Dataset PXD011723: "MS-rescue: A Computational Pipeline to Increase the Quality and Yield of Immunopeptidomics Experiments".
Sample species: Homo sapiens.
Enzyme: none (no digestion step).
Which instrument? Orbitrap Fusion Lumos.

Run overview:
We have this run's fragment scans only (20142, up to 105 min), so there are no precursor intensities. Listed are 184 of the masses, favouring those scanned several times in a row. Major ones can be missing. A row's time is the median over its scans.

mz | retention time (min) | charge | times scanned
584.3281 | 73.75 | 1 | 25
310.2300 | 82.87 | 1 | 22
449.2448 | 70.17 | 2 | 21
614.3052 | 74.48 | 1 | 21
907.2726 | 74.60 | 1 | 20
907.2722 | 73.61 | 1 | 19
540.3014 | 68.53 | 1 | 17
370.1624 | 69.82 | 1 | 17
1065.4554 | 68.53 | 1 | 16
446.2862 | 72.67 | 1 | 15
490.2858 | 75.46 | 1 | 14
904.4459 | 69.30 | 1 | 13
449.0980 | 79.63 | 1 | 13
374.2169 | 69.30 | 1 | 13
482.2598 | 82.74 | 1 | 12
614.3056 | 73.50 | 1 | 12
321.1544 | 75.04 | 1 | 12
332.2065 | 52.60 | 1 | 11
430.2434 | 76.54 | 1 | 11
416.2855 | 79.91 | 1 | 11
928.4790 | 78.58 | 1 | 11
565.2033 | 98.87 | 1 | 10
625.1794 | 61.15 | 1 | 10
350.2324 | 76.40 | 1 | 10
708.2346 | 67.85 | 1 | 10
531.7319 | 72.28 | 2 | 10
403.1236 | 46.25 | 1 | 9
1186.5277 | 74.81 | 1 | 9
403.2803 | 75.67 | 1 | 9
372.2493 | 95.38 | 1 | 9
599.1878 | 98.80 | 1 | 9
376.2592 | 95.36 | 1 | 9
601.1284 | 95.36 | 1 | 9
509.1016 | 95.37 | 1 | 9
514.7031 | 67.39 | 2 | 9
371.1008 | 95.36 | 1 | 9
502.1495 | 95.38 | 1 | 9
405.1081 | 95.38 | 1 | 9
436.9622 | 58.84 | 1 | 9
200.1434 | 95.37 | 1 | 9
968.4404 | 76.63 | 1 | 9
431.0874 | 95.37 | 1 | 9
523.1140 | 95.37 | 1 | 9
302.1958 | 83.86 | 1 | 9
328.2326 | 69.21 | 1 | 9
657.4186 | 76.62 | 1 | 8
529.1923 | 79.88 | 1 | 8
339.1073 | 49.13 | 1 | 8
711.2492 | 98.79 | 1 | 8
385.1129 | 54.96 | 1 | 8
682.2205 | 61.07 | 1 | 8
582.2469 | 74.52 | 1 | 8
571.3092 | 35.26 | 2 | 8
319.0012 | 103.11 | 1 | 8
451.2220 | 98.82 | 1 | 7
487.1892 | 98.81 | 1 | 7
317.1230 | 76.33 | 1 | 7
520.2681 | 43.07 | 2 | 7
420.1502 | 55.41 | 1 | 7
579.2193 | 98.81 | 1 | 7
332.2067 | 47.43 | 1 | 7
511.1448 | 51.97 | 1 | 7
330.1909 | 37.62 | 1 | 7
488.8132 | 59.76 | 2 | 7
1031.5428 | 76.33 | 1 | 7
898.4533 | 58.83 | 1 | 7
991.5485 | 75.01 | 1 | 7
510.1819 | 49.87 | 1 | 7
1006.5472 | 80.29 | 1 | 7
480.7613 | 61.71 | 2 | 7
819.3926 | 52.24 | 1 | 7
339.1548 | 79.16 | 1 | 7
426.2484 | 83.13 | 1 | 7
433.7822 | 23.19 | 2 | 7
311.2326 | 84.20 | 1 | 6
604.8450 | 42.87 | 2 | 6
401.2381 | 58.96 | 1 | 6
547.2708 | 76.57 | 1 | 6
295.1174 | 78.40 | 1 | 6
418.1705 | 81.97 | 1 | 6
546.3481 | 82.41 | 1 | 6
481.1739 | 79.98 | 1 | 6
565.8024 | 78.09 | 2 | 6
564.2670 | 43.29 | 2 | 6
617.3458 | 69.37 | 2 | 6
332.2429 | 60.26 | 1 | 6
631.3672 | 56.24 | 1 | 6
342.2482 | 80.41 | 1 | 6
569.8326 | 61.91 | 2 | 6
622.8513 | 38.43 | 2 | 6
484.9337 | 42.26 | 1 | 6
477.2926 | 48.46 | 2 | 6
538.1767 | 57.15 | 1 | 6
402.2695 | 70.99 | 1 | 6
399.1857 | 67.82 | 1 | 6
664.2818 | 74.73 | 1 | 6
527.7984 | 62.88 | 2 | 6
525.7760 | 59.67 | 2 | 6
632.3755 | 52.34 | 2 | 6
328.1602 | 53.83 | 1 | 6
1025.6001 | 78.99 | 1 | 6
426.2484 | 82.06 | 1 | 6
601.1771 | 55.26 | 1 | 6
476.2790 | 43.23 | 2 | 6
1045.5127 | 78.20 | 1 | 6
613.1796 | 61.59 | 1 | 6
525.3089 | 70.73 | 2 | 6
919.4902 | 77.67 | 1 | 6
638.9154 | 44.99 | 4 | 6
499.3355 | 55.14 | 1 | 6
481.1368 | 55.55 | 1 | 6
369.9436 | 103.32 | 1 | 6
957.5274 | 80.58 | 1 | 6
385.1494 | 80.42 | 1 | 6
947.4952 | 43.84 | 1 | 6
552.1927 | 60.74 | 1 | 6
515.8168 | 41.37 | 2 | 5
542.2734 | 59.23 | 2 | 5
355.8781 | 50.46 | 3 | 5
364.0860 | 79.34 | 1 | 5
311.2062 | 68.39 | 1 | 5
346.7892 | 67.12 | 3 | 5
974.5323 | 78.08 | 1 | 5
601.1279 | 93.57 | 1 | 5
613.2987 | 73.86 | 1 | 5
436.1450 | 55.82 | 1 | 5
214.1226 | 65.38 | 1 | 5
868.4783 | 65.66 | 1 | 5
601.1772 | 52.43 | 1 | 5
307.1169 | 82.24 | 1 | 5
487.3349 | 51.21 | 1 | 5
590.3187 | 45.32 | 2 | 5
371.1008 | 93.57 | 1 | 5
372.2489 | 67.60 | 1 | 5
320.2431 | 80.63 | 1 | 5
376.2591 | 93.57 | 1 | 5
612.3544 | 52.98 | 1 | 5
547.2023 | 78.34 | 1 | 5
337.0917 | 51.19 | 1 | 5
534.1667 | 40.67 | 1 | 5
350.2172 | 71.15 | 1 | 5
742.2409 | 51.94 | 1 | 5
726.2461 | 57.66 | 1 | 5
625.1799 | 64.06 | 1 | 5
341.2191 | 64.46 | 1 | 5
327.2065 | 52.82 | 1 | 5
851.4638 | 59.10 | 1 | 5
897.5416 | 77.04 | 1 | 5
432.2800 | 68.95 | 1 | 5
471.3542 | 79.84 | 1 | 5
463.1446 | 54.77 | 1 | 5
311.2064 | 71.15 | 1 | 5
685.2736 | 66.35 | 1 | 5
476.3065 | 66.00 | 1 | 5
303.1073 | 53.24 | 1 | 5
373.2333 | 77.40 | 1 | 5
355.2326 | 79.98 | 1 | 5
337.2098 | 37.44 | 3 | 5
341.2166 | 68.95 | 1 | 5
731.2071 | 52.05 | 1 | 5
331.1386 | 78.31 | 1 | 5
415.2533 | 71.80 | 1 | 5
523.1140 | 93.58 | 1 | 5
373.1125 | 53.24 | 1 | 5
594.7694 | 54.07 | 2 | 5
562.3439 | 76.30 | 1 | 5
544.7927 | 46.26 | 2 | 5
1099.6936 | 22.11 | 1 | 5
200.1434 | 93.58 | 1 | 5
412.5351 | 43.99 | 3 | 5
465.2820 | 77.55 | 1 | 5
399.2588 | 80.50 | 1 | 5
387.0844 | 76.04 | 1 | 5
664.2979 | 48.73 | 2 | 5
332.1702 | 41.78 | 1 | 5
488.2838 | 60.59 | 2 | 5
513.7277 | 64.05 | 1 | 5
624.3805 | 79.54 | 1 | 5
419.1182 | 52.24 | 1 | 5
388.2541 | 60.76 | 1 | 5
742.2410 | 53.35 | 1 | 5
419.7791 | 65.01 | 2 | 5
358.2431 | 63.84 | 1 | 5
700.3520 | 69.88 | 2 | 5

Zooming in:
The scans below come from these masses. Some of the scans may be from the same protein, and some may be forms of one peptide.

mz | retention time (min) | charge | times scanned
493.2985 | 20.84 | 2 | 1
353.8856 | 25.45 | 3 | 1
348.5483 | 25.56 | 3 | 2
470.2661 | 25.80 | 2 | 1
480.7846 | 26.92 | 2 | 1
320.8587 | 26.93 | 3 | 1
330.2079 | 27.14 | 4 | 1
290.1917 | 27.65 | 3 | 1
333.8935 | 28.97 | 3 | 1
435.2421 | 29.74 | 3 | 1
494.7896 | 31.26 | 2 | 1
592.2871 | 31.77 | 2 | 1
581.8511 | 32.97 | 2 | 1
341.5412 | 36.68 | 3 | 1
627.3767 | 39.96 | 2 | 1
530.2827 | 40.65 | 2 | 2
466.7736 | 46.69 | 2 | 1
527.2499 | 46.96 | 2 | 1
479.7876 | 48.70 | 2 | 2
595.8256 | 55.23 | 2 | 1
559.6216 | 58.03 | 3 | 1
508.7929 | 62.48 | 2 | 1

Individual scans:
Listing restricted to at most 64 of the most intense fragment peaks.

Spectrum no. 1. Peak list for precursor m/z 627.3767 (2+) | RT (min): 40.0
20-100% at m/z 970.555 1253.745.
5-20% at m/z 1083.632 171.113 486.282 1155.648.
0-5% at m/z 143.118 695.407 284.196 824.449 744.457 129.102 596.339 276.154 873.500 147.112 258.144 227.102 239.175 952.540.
Candidate: AVIPEKQLVEK - 99%
Protein: Zinc finger protein 292 (ZNF292, O60281)
Matched peaks:
147.112  y1+
276.154  y2+
744.457  y6+
873.500  y7+
970.555  y8+
1083.632  y9+
171.113  b2+
284.196  b3+
129.102  y1-H2O+
258.144  y2-H2O+
952.540  y8-H2O+
143.118  a2+
1253.745  p+
227.102  internal-PE
596.339  internal-PEKQL
695.407  internal-PEKQLV

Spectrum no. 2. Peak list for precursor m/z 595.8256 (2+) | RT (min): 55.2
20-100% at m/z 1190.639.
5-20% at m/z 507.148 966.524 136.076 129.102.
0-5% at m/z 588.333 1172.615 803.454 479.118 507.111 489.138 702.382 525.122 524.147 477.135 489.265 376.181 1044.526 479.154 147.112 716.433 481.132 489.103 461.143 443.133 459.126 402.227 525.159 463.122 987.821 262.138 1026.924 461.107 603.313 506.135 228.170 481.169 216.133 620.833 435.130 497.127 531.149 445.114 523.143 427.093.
Candidate: (-17.03)-QLYSKVINDK - 99%
Protein: 26S proteasome non-ATPase regulatory subunit 1 (PSMD1, Q99460)
Matched peaks:
147.112  y1+
262.138  y2+
376.181  y3+
489.265  y4+
588.333  y5+
716.433  y6+
803.454  y7+
402.227  y7++
966.524  y8+
603.313  b5+
702.382  b6+
1044.526  b9+
129.102  y1-H2O+
1190.639  p+
136.076  immonium Y

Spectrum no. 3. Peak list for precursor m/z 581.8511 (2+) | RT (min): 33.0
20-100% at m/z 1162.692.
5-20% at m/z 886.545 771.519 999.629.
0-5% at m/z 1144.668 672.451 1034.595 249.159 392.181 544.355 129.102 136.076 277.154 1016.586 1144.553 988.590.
Candidate: YLDVKQRLK - 99%
Protein: ATP-binding cassette sub-family E member 1 (ABCE1, P61221)
Matched peaks:
544.355  y4+
672.451  y5+
771.519  y6+
886.545  y7+
999.629  y8+
277.154  b2+
392.181  b3+
1016.586  b8+
129.102  y1-H2O+
249.159  a2+
988.590  a8+
1162.692  p+
136.076  immonium Y

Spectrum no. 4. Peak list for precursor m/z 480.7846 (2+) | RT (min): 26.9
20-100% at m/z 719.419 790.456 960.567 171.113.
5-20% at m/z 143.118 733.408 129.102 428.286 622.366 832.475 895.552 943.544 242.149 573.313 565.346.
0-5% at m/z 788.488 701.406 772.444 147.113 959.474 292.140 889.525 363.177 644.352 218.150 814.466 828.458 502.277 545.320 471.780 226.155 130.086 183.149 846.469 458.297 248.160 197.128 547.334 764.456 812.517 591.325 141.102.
Candidate: AVAPGHPLAK - 99%
Protein: Choline/ethanolamine transporter FLVCR1 (FLVCR1, Q9Y5Y0)
Matched peaks:
147.113  y1+
218.150  y2+
428.286  y4+
565.346  y5+
622.366  y6+
719.419  y7+
790.456  y8+
889.525  y9+
171.113  b2+
242.149  b3+
129.102  y1-H2O+
130.086  y1-NH3+
143.118  a2+
471.780  p-H2O++
960.567  p+
292.140  internal-PGH
363.177  internal-APGH
502.277  internal-PGHPL
573.313  internal-PGHPLA
Probable second peptide in the scan: KVSTSPLTK (2+, m/z 480.79): y2+ 248.160, y4+ 458.297, y7+ 733.408, b8+ 814.466, y8+ 832.475

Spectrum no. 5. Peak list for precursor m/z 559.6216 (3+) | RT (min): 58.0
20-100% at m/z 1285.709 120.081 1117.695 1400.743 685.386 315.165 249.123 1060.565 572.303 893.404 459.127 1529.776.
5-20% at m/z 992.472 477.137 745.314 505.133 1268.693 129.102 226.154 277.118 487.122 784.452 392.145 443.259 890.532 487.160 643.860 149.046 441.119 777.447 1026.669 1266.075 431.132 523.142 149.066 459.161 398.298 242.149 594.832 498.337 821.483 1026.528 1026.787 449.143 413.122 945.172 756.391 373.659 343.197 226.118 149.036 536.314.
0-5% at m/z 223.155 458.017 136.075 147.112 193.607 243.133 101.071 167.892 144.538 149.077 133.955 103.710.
Candidate: FEDPKFEVIEKPQA - 98%
Protein: ATP synthase peripheral stalk subunit F6, mitochondrial (ATP5PF, P18859)
Matched peaks:
315.165  y3+
443.259  y4+
572.303  y5+
685.386  y6+
343.197  y6++
784.452  y7+
1060.565  y9+
594.832  y10++
1285.709  y11+
1400.743  y12+
1529.776  y13+
277.118  b2+
392.145  b3+
893.404  b7+
992.472  b8+
1268.693  y11-NH3+
756.391  y13-H2O++
249.123  a2+
226.118  internal-PQ
226.154  internal-PK
243.133  internal-IE
101.071  immonium Q
120.081  immonium F

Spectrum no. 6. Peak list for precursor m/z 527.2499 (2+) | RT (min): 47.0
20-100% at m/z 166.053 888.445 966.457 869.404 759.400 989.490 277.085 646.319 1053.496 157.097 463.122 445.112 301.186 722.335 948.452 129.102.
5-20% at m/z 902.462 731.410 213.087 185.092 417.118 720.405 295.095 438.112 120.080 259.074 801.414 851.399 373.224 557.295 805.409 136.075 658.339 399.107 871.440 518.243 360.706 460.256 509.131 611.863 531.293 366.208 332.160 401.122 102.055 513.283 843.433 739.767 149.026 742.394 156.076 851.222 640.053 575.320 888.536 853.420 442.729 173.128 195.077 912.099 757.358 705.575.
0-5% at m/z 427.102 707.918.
Candidate: SPFKADIEM(+15.99) - 99%
Protein: Filamin-B (FLNB, O75369)
Matched peaks:
166.053  y1+
295.095  y2+
722.335  y6+
869.404  y7+
966.457  y8+
185.092  b2+
332.160  b3+
460.256  b4+
531.293  b5+
646.319  b6+
759.400  b7+
888.445  b8+
277.085  y2-H2O+
658.339  y6-CH4SO+
805.409  y7-CH4SO+
851.399  y7-H2O+
902.462  y8-CH4SO+
948.452  y8-H2O+
513.283  b5-H2O+
157.097  a2+
731.410  a7+
518.243  p-H2O++
1053.496  p+
373.224  internal-PFK
102.055  immonium E
120.080  immonium F

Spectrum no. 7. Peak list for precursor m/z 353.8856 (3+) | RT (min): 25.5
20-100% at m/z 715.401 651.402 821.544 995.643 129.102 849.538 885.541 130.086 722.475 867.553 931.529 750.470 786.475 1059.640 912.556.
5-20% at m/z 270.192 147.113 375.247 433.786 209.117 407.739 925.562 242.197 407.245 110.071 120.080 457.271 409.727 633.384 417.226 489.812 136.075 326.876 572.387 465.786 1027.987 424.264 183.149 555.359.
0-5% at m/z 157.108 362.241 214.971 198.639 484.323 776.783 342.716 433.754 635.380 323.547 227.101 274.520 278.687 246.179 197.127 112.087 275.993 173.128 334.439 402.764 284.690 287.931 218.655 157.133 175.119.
Candidate: RLM(+15.99)AARVVK - 99%
Protein: ATP-binding cassette sub-family E member 1 (ABCE1, P61221)
Matched peaks:
147.113  y1+
246.179  y2+
173.128  y3++
572.387  y5+
270.192  b2+
417.226  b3+
209.117  b3++
715.401  b6+
407.739  b7++
457.271  b8++
129.102  y1-H2O+
130.086  y1-NH3+
484.323  y4-NH3+
555.359  y5-NH3+
424.264  b4-CH4SO+
651.402  b6-CH4SO+
750.470  b7-CH4SO+
849.538  b8-CH4SO+
242.197  a2+
1059.640  p+
112.087  immonium R-NH3

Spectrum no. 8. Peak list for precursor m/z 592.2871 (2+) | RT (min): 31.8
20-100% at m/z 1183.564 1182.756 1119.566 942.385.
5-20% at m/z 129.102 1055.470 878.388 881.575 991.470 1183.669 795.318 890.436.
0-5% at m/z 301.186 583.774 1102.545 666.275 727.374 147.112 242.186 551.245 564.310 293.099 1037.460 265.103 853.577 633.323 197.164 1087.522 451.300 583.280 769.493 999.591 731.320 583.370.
Candidate: KLFEDGEM(+15.99)AK - 99%
Protein: Diacylglycerol kinase alpha (DGKA, P23743)
Matched peaks:
147.112  y1+
551.245  y5+
666.275  y6+
795.318  y7+
942.385  y8+
1055.470  y9+
242.186  b2+
633.323  b5+
1037.460  b9+
129.102  y1-H2O+
301.186  y3-CH4SO+
731.320  y7-CH4SO+
878.388  y8-CH4SO+
991.470  y9-CH4SO+
583.280  p-H2O++
583.774  p-NH3++
1183.564  p+

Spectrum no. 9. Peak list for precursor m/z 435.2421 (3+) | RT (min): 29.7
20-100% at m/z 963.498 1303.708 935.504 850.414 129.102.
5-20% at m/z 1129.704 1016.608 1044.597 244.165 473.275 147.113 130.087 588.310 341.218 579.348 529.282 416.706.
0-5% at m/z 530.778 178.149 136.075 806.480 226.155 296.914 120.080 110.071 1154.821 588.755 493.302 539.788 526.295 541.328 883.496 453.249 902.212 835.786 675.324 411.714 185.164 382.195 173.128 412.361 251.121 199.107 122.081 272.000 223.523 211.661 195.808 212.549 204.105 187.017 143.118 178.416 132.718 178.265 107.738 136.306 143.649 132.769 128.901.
Candidate: RTRDYASLPPK - 99%
Protein: Dynamin-binding protein (DNMBP, Q6XZF7)
Matched peaks:
147.113  y1+
244.165  y2+
341.218  y3+
541.328  y5+
529.282  b4+
382.195  b6++
850.414  b7+
963.498  b8+
530.778  b9++
129.102  y1-H2O+
130.087  y1-NH3+
226.155  y2-H2O+
675.324  b5-NH3+
416.706  b7-H2O++
935.504  a8+
1303.708  p+
136.075  immonium Y

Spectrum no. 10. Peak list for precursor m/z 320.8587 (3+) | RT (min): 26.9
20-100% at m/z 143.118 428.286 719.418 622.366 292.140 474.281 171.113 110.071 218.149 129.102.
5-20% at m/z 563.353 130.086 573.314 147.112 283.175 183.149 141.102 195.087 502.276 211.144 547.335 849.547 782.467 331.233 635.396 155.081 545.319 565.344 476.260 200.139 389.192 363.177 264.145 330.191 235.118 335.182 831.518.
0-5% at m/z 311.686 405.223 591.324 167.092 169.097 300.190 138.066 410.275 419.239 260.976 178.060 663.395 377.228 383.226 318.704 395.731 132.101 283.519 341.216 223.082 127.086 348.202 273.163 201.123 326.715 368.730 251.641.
The same neutral mass as scan 4, in a different charge state and at about the same time. Shared peaks include scan 4's b2+, y1+, y2+, y4+, y5+, y6+ and y7+.
Candidate: AVAPGHPLAK - 99%
Protein: Choline/ethanolamine transporter FLVCR1 (FLVCR1, Q9Y5Y0)
Matched peaks:
147.112  y1+
218.149  y2+
331.233  y3+
428.286  y4+
565.344  y5+
283.175  y5++
622.366  y6+
311.686  y6++
719.418  y7+
395.731  y8++
171.113  b2+
129.102  y1-H2O+
130.086  y1-NH3+
200.139  y2-H2O+
201.123  y2-NH3+
410.275  y4-H2O+
143.118  a2+
127.086  internal-PG-CO
141.102  internal-AP-CO
155.081  internal-PG
167.092  internal-GH-CO
169.097  internal-AP
183.149  internal-PL-CO
195.087  internal-GH
211.144  internal-PL
235.118  internal-HP
292.140  internal-PGH
348.202  internal-HPL
363.177  internal-APGH
389.192  internal-PGHP
405.223  internal-GHPL
419.239  internal-HPLA
502.276  internal-PGHPL
573.314  internal-PGHPLA
110.071  immonium H

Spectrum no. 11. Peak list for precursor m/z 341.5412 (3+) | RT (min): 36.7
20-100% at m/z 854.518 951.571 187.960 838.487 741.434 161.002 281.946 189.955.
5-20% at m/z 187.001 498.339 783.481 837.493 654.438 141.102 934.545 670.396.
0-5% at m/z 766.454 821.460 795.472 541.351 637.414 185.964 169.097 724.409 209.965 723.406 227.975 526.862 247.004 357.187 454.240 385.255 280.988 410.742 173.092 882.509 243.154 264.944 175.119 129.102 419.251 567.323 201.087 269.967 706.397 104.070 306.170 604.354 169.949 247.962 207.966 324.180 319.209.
Candidate: APAERPLRL - 99%
Protein: Capping protein, Arp2/3 and myosin-I linker protein 2 (CARMIL2, Q6F5E8)
Matched peaks:
498.339  y4+
654.438  y5+
783.481  y6+
854.518  y7+
951.571  y8+
169.097  b2+
637.414  y5-NH3+
319.209  y5-NH3++
766.454  y6-NH3+
837.493  y7-NH3+
419.251  y7-NH3++
934.545  y8-NH3+
141.102  a2+
357.187  internal-AER
454.240  internal-PAER

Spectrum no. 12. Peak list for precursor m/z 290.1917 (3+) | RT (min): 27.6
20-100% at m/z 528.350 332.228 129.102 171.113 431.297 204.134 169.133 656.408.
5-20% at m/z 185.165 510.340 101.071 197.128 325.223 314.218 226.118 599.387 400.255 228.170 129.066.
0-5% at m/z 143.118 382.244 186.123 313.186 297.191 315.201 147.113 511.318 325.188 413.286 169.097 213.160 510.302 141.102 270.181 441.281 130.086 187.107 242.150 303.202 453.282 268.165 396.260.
Candidate: VLGAPVKGK - 99%
Protein: Probable ATP-dependent RNA helicase DDX56 (DDX56, Q9NY93)
Matched peaks:
147.113  y1+
204.134  y2+
332.228  y3+
431.297  y4+
528.350  y5+
599.387  y6+
656.408  y7+
213.160  b2+
270.181  b3+
129.102  y1-H2O+
130.086  y1-NH3+
186.123  y2-H2O+
187.107  y2-NH3+
314.218  y3-H2O+
315.201  y3-NH3+
413.286  y4-H2O+
511.318  y5-NH3+
185.165  a2+
101.071  internal-GA-CO
129.066  internal-GA
141.102  internal-AP-CO
143.118  internal-LG-CO
169.097  internal-AP
169.133  internal-PV-CO
171.113  internal-LG
197.128  internal-PV
226.118  internal-GAP
228.170  internal-VK
242.150  internal-LGA
268.165  internal-APV
325.188  internal-GAPV
325.223  internal-PVK
382.244  internal-PVKG
396.260  internal-APVK

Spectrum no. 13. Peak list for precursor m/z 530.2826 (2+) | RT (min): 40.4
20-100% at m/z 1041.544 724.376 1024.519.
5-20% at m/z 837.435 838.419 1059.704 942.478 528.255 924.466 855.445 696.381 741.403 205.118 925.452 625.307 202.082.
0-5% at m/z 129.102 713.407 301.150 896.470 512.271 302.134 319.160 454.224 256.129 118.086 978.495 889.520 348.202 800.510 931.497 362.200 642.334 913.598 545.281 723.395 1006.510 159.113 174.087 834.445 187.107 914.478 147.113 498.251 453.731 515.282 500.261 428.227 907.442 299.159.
Candidate: QPRYPVNSV - 99%
Protein: T-complex protein 1 subunit alpha (TCP1, P17987)
Matched peaks:
118.086  y1+
205.118  y2+
319.160  y3+
515.282  y5+
834.445  y7+
931.497  y8+
545.281  b4+
642.334  b5+
741.403  b6+
855.445  b7+
428.227  b7++
942.478  b8+
187.107  y2-H2O+
301.150  y3-H2O+
302.134  y3-NH3+
498.251  y5-NH3+
914.478  y8-NH3+
528.255  b4-NH3+
625.307  b5-NH3+
723.395  b6-H2O+
724.376  b6-NH3+
362.200  b6-H2O++
837.435  b7-H2O+
838.419  b7-NH3+
924.466  b8-H2O+
925.452  b8-NH3+
713.407  a6+
174.087  internal-NS-CO
202.082  internal-NS

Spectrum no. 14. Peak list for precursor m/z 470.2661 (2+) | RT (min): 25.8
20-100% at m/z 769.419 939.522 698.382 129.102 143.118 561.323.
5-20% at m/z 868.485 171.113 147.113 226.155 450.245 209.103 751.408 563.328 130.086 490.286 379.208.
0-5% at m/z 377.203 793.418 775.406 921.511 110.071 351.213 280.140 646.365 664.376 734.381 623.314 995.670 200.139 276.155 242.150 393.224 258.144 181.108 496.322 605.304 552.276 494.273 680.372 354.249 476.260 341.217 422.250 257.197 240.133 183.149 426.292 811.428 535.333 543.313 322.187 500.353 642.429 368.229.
Candidate: AVAHALTEK - 99%
Protein: T-complex protein 1 subunit gamma (CCT3, P49368)
Matched peaks:
147.113  y1+
276.155  y2+
377.203  y3+
490.286  y4+
561.323  y5+
698.382  y6+
769.419  y7+
868.485  y8+
171.113  b2+
242.150  b3+
379.208  b4+
450.245  b5+
563.328  b6+
664.376  b7+
793.418  b8+
129.102  y1-H2O+
130.086  y1-NH3+
258.144  y2-H2O+
543.313  y5-H2O+
680.372  y6-H2O+
751.408  y7-H2O+
646.365  b7-H2O+
775.406  b8-H2O+
143.118  a2+
351.213  a4+
422.250  a5+
535.333  a6+
939.522  p+
181.108  internal-AH-CO
209.103  internal-AH
280.140  internal-AHA
322.187  internal-HAL
393.224  internal-AHAL
110.071  immonium H

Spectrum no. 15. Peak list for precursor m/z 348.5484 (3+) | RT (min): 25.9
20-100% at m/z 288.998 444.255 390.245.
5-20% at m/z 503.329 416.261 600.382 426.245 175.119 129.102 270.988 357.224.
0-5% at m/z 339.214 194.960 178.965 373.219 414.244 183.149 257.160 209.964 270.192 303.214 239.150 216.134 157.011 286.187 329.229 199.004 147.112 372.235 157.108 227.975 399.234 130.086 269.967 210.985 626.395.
Candidate: RLSSPISKR - 99%
Protein: BRCA1-associated RING domain protein 1 (BARD1, Q99728)
Matched peaks:
175.119  y1+
303.214  y2+
390.245  y3+
503.329  y4+
600.382  y5+
270.192  b2+
357.224  b3+
444.255  b4+
157.108  y1-H2O+
286.187  y2-NH3+
372.235  y3-H2O+
373.219  y3-NH3+
339.214  b3-H2O+
426.245  b4-H2O+
329.229  a3+
416.261  a4+
216.134  internal-SK

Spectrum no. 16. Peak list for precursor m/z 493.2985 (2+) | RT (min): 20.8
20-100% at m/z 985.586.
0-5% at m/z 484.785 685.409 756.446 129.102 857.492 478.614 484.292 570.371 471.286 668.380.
Candidate: unidentified

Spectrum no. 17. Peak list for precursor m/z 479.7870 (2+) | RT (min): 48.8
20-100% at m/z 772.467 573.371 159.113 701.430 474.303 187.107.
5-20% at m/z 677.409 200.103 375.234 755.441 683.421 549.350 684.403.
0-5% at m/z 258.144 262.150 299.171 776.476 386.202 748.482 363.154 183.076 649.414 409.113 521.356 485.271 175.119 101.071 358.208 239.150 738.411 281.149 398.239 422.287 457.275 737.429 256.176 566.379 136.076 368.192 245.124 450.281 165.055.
Candidate: SVAQVVLSR - 99%
Protein: Aquaporin-3 (AQP3, Q92482)
Matched peaks:
175.119  y1+
262.150  y2+
375.234  y3+
474.303  y4+
573.371  y5+
701.430  y6+
772.467  y7+
187.107  b2+
258.144  b3+
386.202  b4+
485.271  b5+
245.124  y2-NH3+
358.208  y3-NH3+
457.275  y4-NH3+
683.421  y6-H2O+
684.403  y6-NH3+
755.441  y7-NH3+
368.192  b4-H2O+
159.113  a2+
200.103  internal-AQ
299.171  internal-VAQ
398.239  internal-VAQV
101.071  immonium Q

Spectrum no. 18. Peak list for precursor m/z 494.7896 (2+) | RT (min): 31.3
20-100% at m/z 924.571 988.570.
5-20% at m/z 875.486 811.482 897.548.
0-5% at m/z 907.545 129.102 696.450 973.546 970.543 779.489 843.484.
Candidate: GAM(+15.99)AVRRVL - 60%
Protein: T-complex protein 1 subunit alpha (TCP1, P17987), if the peptide is right
Matched peaks:
696.450  y6-NH3+
843.484  y7-NH3+
988.570  p+

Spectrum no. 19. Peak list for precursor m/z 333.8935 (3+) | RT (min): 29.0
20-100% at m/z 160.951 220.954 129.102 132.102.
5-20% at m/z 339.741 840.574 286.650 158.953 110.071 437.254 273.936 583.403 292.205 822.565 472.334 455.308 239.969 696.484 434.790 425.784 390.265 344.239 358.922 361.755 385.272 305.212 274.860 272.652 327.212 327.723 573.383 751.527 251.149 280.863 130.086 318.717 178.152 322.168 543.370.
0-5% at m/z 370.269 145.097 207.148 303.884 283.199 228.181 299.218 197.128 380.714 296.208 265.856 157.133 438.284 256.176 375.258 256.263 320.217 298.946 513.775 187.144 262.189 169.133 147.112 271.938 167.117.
Candidate: RVAKKLTAL - 99%
Protein: WD repeat-containing protein 35 (WDR35, Q9P2L0)
Matched peaks:
132.102  y1+
256.176  b2+
327.212  b3+
455.308  b4+
583.403  b5+
292.205  b5++
696.484  b6+
434.790  b8++
438.284  b4-NH3+
283.199  b5-H2O++
339.741  b6-H2O++
390.265  b7-H2O++
425.784  b8-H2O++
228.181  a2+
299.218  a3+

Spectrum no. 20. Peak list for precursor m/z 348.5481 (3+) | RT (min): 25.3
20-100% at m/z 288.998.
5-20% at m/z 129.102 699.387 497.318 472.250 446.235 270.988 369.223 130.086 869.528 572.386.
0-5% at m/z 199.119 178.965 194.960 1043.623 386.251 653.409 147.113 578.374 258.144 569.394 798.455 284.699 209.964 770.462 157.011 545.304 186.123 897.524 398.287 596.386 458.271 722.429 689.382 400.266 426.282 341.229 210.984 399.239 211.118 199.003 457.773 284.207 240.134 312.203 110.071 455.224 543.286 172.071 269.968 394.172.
Candidate: RISDARVVK - 99%
Protein: Cytotoxic granule associated RNA binding protein TIA1 (TIA1, P31483)
Matched peaks:
147.113  y1+
572.386  y5+
472.250  b4+
543.286  b5+
699.387  b6+
798.455  b7+
897.524  b8+
129.102  y1-H2O+
130.086  y1-NH3+
455.224  b4-NH3+
770.462  a7+
869.528  a8+
1043.623  p+

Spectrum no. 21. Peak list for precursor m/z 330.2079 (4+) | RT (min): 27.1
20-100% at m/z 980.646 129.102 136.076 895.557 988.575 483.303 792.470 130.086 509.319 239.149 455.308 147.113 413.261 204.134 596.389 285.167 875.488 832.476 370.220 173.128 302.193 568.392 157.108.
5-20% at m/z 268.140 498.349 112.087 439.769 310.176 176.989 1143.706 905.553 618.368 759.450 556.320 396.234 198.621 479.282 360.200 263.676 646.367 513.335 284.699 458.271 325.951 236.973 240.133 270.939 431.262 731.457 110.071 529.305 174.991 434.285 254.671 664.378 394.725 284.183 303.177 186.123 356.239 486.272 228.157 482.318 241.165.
Candidate: RQKLVRNIYK - 99%
Protein: Lymphoid-specific helicase (HELLS, Q9NRZ9)
Matched peaks:
147.113  y1+
310.176  y2+
792.470  y6+
905.553  y7+
285.167  b2+
413.261  b3+
263.676  b4++
895.557  b7+
129.102  y1-H2O+
130.086  y1-NH3+
268.140  b2-NH3+
396.234  b3-NH3+
198.621  b3-NH3++
509.319  b4-NH3+
254.671  b4-H2O++
439.769  b7-NH3++
325.951  p-NH3++++
370.220  internal-VRN
483.303  internal-LVRN
112.087  immonium R-NH3
136.076  immonium Y

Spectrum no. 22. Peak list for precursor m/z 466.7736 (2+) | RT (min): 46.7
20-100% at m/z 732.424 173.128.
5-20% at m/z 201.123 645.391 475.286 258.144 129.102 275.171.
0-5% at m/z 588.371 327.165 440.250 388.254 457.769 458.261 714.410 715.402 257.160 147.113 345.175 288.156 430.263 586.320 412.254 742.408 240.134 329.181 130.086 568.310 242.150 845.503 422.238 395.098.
Candidate: SLSGISLQK - 99%
Protein: Zinc-regulated GTPase metalloprotein activator 1E (ZNG1E, Q5RIA9) (or a close relative)
Matched peaks:
147.113  y1+
275.171  y2+
388.254  y3+
475.286  y4+
588.371  y5+
645.391  y6+
732.424  y7+
845.503  y8+
201.123  b2+
288.156  b3+
345.175  b4+
458.261  b5+
129.102  y1-H2O+
130.086  y1-NH3+
257.160  y2-H2O+
258.144  y2-NH3+
714.410  y7-H2O+
715.402  y7-NH3+
327.165  b4-H2O+
440.250  b5-H2O+
173.128  a2+
430.263  a5+
457.769  p-H2O++
242.150  internal-LQ
329.181  internal-SLQ

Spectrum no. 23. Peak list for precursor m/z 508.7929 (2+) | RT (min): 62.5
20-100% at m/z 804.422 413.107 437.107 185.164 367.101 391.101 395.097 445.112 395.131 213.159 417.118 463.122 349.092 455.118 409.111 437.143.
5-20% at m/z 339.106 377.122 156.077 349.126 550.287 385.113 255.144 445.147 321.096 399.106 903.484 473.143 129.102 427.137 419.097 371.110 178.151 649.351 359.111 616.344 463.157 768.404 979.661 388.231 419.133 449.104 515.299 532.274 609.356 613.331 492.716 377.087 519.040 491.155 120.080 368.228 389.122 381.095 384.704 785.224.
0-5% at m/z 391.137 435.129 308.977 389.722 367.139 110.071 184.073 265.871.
Candidate: IVSTTFLVH - 99%
Protein: Palmitoyltransferase ZDHHC4 (ZDHHC4, Q9NPG8)
Matched peaks:
156.077  y1+
255.144  y2+
368.228  y3+
515.299  y4+
616.344  y5+
804.422  y7+
903.484  y8+
213.159  b2+
649.351  b6+
185.164  a2+
110.071  immonium H
120.080  immonium F

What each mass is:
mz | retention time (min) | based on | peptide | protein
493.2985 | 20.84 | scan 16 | unknown | -
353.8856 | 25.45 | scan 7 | RLM(+15.99)AARVVK | ABCE1
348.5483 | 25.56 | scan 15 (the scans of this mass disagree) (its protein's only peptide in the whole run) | RLSSPISKR | BARD1 (rests on one peptide)
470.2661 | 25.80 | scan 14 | AVAHALTEK | CCT3
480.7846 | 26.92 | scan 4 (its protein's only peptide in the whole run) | AVAPGHPLAK | FLVCR1 (rests on one peptide)
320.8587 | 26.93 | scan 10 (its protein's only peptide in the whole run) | AVAPGHPLAK | FLVCR1 (rests on one peptide)
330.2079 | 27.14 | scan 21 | RQKLVRNIYK | HELLS
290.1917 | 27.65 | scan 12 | VLGAPVKGK | DDX56
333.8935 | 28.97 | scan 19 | RVAKKLTAL | WDR35
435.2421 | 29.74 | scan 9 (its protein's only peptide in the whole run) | RTRDYASLPPK | DNMBP (rests on one peptide)
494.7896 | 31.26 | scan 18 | GAM(+15.99)AVRRVL (uncertain) | TCP1, if the peptide is right
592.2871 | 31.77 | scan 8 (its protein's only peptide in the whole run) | KLFEDGEM(+15.99)AK | DGKA (rests on one peptide)
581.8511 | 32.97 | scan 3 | YLDVKQRLK | ABCE1
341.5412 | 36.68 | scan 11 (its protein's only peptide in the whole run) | APAERPLRL | CARMIL2 (rests on one peptide)
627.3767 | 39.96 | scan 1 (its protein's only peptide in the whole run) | AVIPEKQLVEK | ZNF292 (rests on one peptide)
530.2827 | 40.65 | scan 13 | QPRYPVNSV | TCP1
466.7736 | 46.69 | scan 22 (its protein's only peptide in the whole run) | SLSGISLQK | ZNG1E (or a close relative) (rests on one peptide)
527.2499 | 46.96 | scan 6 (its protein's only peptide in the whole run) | SPFKADIEM(+15.99) | FLNB (rests on one peptide)
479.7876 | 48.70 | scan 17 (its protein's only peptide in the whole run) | SVAQVVLSR | AQP3 (rests on one peptide)
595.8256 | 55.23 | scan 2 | (-17.03)-QLYSKVINDK | PSMD1
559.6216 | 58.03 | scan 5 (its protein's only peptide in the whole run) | FEDPKFEVIEKPQA | ATP5PF (rests on one peptide)
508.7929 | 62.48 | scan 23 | IVSTTFLVH | ZDHHC4

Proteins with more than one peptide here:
- Scans 3 and 7: 2 peptides of ATP-binding cassette sub-family E member 1 (ABCE1, P61221). These scans cover residues 246-254 and 497-505 of its 599 residues.